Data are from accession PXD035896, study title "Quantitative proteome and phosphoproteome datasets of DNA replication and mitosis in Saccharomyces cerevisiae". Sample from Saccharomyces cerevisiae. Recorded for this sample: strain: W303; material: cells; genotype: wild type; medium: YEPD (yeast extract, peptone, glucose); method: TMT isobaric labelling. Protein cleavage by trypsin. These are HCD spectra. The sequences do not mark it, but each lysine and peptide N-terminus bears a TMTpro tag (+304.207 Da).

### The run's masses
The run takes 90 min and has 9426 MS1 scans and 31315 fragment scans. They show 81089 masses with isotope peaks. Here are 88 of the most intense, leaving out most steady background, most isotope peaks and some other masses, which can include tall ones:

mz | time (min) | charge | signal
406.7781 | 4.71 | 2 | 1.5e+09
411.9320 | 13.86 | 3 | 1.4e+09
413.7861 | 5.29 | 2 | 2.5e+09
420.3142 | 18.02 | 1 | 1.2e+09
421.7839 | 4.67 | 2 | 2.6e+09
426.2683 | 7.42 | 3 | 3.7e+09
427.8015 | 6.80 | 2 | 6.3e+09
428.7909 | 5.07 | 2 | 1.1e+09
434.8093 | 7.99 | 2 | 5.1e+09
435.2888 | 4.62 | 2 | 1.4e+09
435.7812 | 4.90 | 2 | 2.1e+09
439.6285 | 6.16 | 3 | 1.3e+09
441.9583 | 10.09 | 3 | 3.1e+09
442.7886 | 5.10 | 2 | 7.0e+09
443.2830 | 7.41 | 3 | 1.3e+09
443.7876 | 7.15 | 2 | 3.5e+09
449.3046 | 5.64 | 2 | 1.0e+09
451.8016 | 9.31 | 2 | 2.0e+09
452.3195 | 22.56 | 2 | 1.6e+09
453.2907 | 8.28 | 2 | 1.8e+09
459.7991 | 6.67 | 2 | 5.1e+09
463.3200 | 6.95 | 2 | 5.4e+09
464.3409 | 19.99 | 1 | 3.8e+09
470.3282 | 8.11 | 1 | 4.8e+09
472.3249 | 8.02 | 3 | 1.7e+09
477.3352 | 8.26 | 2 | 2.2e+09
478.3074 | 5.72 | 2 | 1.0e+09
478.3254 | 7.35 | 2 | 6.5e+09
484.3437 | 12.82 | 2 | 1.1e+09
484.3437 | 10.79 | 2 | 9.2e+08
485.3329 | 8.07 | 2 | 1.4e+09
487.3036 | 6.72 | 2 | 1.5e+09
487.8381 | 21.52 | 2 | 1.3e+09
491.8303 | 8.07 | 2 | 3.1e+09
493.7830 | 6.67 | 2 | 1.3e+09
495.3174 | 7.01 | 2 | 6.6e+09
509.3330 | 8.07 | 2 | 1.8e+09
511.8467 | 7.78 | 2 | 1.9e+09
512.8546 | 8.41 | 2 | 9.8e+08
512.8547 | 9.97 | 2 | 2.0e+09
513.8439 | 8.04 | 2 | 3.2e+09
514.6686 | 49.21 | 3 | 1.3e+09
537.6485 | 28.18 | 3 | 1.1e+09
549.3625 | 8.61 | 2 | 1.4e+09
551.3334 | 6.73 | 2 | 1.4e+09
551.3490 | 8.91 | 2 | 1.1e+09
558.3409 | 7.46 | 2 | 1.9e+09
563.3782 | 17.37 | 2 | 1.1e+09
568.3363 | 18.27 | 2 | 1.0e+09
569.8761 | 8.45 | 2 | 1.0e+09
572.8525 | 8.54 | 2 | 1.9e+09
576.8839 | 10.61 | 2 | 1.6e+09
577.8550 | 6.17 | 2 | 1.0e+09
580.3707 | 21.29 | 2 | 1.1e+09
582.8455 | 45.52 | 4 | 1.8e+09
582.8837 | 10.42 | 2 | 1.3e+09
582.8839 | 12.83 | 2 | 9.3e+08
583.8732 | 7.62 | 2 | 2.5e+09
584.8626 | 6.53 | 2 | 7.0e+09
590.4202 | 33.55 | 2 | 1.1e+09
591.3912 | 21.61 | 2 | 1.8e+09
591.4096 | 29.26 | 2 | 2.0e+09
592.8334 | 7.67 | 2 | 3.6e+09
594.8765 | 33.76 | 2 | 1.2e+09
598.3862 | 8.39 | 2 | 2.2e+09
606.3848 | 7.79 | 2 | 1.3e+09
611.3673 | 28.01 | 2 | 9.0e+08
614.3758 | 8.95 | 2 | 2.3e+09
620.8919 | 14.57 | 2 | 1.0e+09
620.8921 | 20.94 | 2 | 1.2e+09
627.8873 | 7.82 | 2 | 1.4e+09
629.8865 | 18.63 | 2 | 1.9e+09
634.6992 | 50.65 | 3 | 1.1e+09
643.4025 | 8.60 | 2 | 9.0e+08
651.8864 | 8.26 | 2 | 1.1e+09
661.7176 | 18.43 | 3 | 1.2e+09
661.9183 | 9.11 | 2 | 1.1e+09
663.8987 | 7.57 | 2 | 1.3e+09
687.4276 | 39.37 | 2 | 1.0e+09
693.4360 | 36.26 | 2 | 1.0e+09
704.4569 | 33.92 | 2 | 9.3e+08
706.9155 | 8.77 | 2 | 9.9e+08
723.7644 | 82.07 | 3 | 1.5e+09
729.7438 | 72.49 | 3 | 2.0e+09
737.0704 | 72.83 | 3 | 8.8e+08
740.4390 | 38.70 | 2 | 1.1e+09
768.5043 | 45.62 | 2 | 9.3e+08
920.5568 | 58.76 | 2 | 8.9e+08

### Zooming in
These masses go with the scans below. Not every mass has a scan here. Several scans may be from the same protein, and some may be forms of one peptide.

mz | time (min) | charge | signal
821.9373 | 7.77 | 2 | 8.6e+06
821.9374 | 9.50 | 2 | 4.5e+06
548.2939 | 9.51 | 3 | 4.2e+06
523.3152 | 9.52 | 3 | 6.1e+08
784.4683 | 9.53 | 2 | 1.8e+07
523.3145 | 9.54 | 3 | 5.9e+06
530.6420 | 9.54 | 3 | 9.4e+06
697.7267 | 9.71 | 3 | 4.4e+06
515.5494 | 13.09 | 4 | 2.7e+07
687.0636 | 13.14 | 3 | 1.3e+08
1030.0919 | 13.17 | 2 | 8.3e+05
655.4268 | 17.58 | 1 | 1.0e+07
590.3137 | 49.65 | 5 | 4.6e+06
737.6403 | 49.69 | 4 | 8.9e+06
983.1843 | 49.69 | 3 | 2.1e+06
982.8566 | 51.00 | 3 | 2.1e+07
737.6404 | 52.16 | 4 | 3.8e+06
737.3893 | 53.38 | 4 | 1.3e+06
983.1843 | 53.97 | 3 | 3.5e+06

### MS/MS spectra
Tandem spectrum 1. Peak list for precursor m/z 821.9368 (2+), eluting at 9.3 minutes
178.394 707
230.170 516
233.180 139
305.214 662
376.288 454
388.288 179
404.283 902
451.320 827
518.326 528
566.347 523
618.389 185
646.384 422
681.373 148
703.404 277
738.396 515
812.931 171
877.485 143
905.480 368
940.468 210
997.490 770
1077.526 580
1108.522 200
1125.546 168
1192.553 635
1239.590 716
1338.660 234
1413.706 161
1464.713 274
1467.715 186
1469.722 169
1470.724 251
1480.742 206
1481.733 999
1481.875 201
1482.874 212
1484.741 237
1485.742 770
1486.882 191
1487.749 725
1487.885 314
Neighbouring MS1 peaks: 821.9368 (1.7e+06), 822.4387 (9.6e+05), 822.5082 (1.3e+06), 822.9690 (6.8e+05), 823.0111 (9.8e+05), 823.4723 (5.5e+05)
Peptide: VNQGW[Oxidation]GDDK, probability 0.90
From: Suppressor protein STM1 (STM1, P39015)
Ions assigned:
mz,ion
451.320,y1 +K
566.347,y2 +D
681.373,y3 +D
738.396,y4 +G
940.468,y5 +W[Oxidation]
997.490,y6 +G
1125.546,y7 +Q
1239.590,y8 +N
404.283,b1 +V
518.326,b2 +N
646.384,b3 +Q
703.404,b4 +G
905.480,b5 +W[Oxidation]
1077.526,b7 +GD
1192.553,b8 +D
1108.522,y7-NH3
376.288,a1
618.389,a3
877.485,a5
812.931,p-H2O++
305.214,intact tag

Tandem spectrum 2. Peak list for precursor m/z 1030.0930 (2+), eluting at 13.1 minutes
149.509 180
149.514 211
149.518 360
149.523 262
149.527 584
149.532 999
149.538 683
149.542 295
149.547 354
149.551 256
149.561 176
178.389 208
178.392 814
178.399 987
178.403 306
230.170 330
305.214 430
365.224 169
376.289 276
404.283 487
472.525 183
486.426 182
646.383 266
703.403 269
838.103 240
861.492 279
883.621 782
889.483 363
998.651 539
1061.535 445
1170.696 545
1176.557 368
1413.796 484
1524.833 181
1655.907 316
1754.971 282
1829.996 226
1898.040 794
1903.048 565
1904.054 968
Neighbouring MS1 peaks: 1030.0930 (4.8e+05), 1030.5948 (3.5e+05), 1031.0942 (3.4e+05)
Compared with scan 1, this peptide measures about 416.31 Da heavier. Recurring here: that scan's b1, b3 and b4. Shifted by that mass: scan 1's y6 to 1413.796 (y7 here), y8 to 1655.907 (y9 here).
Peptide: VNQGWGDDKK, probability 0.99
From: Suppressor protein STM1 (STM1, P39015)
Ions assigned:
mz,ion
883.621,y2 +KK
998.651,y3 +D
1170.696,y5 +GD
1413.796,y7 +GW
1655.907,y9 +NQ
404.283,b1 +V
646.383,b3 +NQ
703.403,b4 +G
889.483,b5 +W
1061.535,b7 +GD
1176.557,b8 +D
1524.833,y8-NH3
376.289,a1
861.492,a5
305.214,intact tag

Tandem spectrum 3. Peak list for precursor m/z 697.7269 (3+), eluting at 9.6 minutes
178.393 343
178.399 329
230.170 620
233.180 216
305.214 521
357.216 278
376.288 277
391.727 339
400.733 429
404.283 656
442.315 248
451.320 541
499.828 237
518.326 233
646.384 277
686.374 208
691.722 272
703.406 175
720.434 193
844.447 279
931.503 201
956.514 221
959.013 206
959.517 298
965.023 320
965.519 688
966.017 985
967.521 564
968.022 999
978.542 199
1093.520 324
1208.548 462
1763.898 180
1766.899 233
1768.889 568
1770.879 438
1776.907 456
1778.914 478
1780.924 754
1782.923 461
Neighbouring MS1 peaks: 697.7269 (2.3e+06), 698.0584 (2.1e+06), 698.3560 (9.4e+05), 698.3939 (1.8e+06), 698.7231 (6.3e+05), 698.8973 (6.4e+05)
Relative to scan 2, this peptide measures about 31.99 Da heavier. Shared peaks include that scan's b1, b3 and b4. Shifted by that mass: that scan's b7 to 1093.520, b8 to 1208.548.
Peptide: VNQGW[Dioxidation]GDDKK, probability 0.85
From: Suppressor protein STM1 (STM1, P39015)
Ions assigned:
mz,ion
451.320,y1 +K
442.315,y2++ +K
499.828,y3++ +D
844.447,y9++
404.283,b1 +V
518.326,b2 +N
646.384,b3 +Q
703.406,b4 +G
1093.520,b7 +W[Dioxidation]GD
1208.548,b8 +D
686.374,b4-NH3
376.288,a1
691.722,p-H2O+++
305.214,intact tag

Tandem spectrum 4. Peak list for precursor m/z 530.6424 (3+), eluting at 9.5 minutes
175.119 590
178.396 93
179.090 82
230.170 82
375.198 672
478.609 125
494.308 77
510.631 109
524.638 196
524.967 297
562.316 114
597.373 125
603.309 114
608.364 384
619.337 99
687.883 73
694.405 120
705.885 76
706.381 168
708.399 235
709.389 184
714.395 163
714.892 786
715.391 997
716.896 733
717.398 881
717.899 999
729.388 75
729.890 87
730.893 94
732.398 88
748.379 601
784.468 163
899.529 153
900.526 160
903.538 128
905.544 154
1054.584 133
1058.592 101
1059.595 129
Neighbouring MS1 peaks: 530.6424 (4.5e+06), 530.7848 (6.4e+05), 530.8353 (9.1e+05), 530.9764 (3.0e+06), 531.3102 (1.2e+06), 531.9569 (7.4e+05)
Peptide: no peptide assigned

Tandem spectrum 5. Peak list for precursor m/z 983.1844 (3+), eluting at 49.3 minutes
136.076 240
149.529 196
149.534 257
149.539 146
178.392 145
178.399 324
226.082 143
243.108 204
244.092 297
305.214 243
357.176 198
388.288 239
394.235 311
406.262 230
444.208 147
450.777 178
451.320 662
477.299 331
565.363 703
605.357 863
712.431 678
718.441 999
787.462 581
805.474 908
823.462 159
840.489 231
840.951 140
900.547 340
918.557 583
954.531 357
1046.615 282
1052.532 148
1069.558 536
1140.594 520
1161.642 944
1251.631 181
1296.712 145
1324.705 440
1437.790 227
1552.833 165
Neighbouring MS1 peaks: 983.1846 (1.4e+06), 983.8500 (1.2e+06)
Peptide: TAQLSLQDYLNQQAN[Deamidated]NQFNK, probability 0.90; or TAQLSLQDYLNQQANN[Deamidated]QFNK, probability 0.05
Too few site-determining ions to place the modification firmly.
From: Suppressor protein STM1 (STM1, P39015)
Ions assigned for the leading candidate:
mz,ion
451.320,y1 +K
565.363,y2 +N
712.431,y3 +F
840.489,y4 +Q
954.531,y5 +N
1069.558,y6 +N[Deamidated]
1140.594,y7 +A
406.262,b1 +T
477.299,b2 +A
605.357,b3 +Q
718.441,b4 +L
805.474,b5 +S
918.557,b6 +L
1046.615,b7 +Q
1161.642,b8 +D
1324.705,b9 +Y
1437.790,b10 +L
823.462,y4-NH3
1052.532,y6-NH3
1251.631,y8-NH3
787.462,b5-H2O
900.547,b6-H2O
1296.712,a9
243.108,internal NQ
244.092,internal QD
357.176,internal LQD
444.208,internal SLQD
136.076,Y immonium
305.214,intact tag

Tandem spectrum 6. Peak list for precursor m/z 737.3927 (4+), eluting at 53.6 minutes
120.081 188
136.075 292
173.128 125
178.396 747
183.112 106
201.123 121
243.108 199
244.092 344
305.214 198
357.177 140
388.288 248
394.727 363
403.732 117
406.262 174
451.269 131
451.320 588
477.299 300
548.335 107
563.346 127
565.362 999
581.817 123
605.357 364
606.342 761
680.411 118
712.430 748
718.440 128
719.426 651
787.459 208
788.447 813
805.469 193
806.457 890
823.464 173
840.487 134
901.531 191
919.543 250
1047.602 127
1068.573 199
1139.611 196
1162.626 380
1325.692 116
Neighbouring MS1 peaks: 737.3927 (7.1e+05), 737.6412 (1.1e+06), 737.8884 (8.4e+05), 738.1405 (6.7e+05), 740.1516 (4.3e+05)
Against scan 5, the neutral mass is about 0.99 Da lighter. The peaks in common include that scan's b2, b3, b4, b5, y1, y2, y3 and y4. Moved by the same mass: scan 5's y6 to 1068.573, y7 to 1139.611.
Peptide: TAQLSLQDYLNQQANNQFNK, probability 0.99
From: Suppressor protein STM1 (STM1, P39015)
Ions assigned:
mz,ion
451.320,y1 +K
565.362,y2 +N
712.430,y3 +F
840.487,y4 +Q
1068.573,y6 +NN
1139.611,y7 +A
406.262,b1 +T
477.299,b2 +A
605.357,b3 +Q
718.440,b4 +L
805.469,b5 +S
548.335,y2-NH3
823.464,y4-NH3
787.459,b5-H2O
788.447,b5-NH3
901.531,b6-NH3
173.128,internal LS-CO
183.112,internal LS-H2O
201.123,internal LS
243.108,internal NQ
244.092,internal QD
357.177,internal LQD
120.081,F immonium
136.075,Y immonium
305.214,intact tag

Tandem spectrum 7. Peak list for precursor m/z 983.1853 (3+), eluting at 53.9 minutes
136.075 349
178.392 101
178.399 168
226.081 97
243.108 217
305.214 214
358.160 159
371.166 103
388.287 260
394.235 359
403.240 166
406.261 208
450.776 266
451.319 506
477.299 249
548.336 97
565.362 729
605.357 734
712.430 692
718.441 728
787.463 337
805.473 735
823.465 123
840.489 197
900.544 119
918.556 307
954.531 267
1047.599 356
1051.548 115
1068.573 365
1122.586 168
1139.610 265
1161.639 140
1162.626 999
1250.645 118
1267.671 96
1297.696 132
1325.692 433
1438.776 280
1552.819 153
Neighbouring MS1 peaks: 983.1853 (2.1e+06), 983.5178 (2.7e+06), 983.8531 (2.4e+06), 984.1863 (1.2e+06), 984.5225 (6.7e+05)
Same precursor as scan 5, but 5 min later. A modification may sit on another residue here, which would move the fragments between the two sites. Recurring here: scan 5's b4, b5, b6, y1, y2, y3, y4 and y5.
Peptide: TAQLSLQ[Deamidated]DYLNQQANNQFNK, probability 0.99
From: Suppressor protein STM1 (STM1, P39015)
Ions assigned:
mz,ion
451.319,y1 +K
565.362,y2 +N
712.430,y3 +F
840.489,y4 +Q
954.531,y5 +N
1068.573,y6 +N
1139.610,y7 +A
1267.671,y8 +Q
406.261,b1 +T
477.299,b2 +A
605.357,b3 +Q
718.441,b4 +L
805.473,b5 +S
918.556,b6 +L
1047.599,b7 +Q[Deamidated]
1162.626,b8 +D
1325.692,b9 +Y
1438.776,b10 +L
1552.819,b11 +N
548.336,y2-NH3
823.465,y4-NH3
1051.548,y6-NH3
1122.586,y7-NH3
1250.645,y8-NH3
787.463,b5-H2O
900.544,b6-H2O
1297.696,a9
243.108,internal NQ
358.160,internal LQ[Deamidated]D
371.166,internal NQQ
136.075,Y immonium
305.214,intact tag

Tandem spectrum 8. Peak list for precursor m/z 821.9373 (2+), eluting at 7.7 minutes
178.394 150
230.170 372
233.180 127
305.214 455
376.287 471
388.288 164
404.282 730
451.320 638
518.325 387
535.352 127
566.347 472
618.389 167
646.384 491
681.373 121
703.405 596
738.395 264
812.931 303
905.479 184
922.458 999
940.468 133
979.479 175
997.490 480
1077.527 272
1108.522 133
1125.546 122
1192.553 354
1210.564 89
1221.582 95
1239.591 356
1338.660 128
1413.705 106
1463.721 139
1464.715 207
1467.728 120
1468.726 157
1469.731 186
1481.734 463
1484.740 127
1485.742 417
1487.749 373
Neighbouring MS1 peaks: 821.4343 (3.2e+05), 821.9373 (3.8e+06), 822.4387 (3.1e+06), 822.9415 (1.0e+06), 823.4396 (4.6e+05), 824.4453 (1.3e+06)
The same precursor as scan 1, but 2 min earlier. Shared peaks include scan 1's y1, y2, y3, y4, y5, y6, y7 and y8.
Peptide: VNQGW[Oxidation]GDDK, probability 0.90
From: Suppressor protein STM1 (STM1, P39015)
Ions assigned:
mz,ion
451.320,y1 +K
566.347,y2 +D
681.373,y3 +D
738.395,y4 +G
940.468,y5 +W[Oxidation]
997.490,y6 +G
1125.546,y7 +Q
1239.591,y8 +N
404.282,b1 +V
518.325,b2 +N
646.384,b3 +Q
703.405,b4 +G
905.479,b5 +W[Oxidation]
1077.527,b7 +GD
1192.553,b8 +D
922.458,y5-H2O
979.479,y6-H2O
1108.522,y7-NH3
1221.582,y8-H2O
376.287,a1
618.389,a3
812.931,p-H2O++
305.214,intact tag

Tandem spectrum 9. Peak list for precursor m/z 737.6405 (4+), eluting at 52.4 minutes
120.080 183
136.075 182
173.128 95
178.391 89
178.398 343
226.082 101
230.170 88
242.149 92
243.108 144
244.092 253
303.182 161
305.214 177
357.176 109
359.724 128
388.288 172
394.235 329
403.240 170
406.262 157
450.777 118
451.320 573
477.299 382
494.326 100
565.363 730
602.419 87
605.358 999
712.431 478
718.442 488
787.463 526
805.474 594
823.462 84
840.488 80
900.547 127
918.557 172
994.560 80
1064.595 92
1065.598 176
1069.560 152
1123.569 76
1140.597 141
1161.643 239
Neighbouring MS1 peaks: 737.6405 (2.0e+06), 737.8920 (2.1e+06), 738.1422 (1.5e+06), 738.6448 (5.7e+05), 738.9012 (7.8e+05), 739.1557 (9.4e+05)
The same neutral mass as scan 7, at another charge, but 2 min earlier. A modification may sit on another residue here, which would move the fragments between the two sites. Shared peaks include that scan's b3, b4, b5, b6, y1, y2, y3 and y4.
Peptide: TAQLSLQDYLNQQANN[Deamidated]QFNK, probability 0.55; or TAQLSLQDYLNQQAN[Deamidated]NQFNK, probability 0.40
Too few site-determining ions to place the modification firmly.
From: Suppressor protein STM1 (STM1, P39015)
Ions assigned for the leading candidate:
mz,ion
451.320,y1 +K
565.363,y2 +N
712.431,y3 +F
840.488,y4 +Q
1069.560,y6 +NN[Deamidated]
1140.597,y7 +A
406.262,b1 +T
477.299,b2 +A
605.358,b3 +Q
718.442,b4 +L
805.474,b5 +S
918.557,b6 +L
1161.643,b8 +QD
823.462,y4-NH3
1123.569,y7-NH3
787.463,b5-H2O
900.547,b6-H2O
242.149,internal QL
243.108,internal NQ
244.092,internal QD
357.176,internal LQD
120.080,F immonium
136.075,Y immonium
305.214,intact tag

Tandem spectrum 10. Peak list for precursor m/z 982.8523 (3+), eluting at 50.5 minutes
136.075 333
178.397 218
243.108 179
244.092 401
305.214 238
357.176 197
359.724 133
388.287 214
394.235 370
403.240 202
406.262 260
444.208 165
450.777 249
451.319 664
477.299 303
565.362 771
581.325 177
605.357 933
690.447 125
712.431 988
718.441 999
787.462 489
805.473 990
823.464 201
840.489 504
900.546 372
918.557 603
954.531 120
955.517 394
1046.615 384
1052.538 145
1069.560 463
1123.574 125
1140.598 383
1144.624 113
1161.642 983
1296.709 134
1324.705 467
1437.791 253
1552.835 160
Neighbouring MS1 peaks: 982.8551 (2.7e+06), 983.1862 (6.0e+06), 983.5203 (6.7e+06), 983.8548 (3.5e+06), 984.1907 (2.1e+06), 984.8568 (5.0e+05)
Same neutral mass as scan 6, in a different charge state, but 3 min earlier. Recurring here: scan 6's b2, b3, b4, b5, y1, y2, y3 and y4.
Peptide: TAQLSLQDYLNQQANNQFNK, probability 0.99
From: Suppressor protein STM1 (STM1, P39015)
Ions assigned:
mz,ion
451.319,y1 +K
565.362,y2 +N
712.431,y3 +F
840.489,y4 +Q
954.531,y5 +N
406.262,b1 +T
477.299,b2 +A
605.357,b3 +Q
718.441,b4 +L
805.473,b5 +S
918.557,b6 +L
1046.615,b7 +Q
1161.642,b8 +D
1324.705,b9 +Y
1437.791,b10 +L
823.464,y4-NH3
787.462,b5-H2O
900.546,b6-H2O
1144.624,b8-NH3
690.447,a4
1296.709,a9
243.108,internal NQ
244.092,internal QD
357.176,internal LQD
444.208,internal SLQD
136.075,Y immonium
305.214,intact tag

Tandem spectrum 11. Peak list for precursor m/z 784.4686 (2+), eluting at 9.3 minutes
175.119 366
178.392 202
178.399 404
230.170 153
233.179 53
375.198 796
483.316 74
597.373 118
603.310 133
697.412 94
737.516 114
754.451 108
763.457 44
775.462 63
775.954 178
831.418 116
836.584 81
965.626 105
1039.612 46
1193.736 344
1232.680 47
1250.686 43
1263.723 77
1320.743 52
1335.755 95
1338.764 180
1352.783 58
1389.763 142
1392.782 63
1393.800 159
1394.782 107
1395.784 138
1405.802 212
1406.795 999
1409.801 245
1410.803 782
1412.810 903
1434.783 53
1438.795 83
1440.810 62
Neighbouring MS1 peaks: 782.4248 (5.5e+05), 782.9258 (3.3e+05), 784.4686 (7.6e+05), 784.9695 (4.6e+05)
Peptide: KVELDAER, probability 0.95
From: Suppressor protein STM1 (STM1, P39015)
Ions assigned:
mz,ion
175.119,y1 +R
375.198,y3 +AE
603.310,y5 +LD
831.418,y7 +VE
737.516,b1 +K
836.584,b2 +V
965.626,b3 +E
1193.736,b5 +LD
597.373,b5++
697.412,b7++ +AE
775.462,p-H2O++
775.954,p-NH3++

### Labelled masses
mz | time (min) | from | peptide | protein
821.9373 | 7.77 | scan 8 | VNQGW[Oxidation]GDDK | STM1
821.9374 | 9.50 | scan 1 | VNQGW[Oxidation]GDDK | STM1
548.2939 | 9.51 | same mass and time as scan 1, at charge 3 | VNQGW[Oxidation]GDDK | STM1
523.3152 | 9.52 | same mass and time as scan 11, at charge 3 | KVELDAER | STM1
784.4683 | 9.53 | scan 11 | KVELDAER | STM1
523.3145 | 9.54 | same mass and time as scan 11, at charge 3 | KVELDAER | STM1
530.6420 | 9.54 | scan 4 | unknown | -
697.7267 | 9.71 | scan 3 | VNQGW[Dioxidation]GDDKK | STM1
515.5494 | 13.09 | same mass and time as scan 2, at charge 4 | VNQGWGDDKK | STM1
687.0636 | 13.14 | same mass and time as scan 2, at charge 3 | VNQGWGDDKK | STM1
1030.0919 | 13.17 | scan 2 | VNQGWGDDKK | STM1
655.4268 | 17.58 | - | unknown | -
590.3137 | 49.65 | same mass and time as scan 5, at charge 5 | TAQLSLQDYLNQQAN[Deamidated]NQFNK (site uncertain) | STM1
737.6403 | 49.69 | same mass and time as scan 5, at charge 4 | TAQLSLQDYLNQQAN[Deamidated]NQFNK (site uncertain) | STM1
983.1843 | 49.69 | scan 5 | TAQLSLQDYLNQQAN[Deamidated]NQFNK (site uncertain) | STM1
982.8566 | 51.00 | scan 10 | TAQLSLQDYLNQQANNQFNK | STM1
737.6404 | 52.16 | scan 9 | TAQLSLQDYLNQQANN[Deamidated]QFNK (site uncertain) | STM1
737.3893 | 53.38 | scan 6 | TAQLSLQDYLNQQANNQFNK | STM1
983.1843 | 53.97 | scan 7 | TAQLSLQ[Deamidated]DYLNQQANNQFNK | STM1

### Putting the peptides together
- Scans 1, 2, 3, 5, 6, 7, 8, 9, 10 and 11: 4 peptides of Suppressor protein STM1 (STM1, P39015). These scans cover residues 106-115, 146-165 and 171-178 of its 273 residues.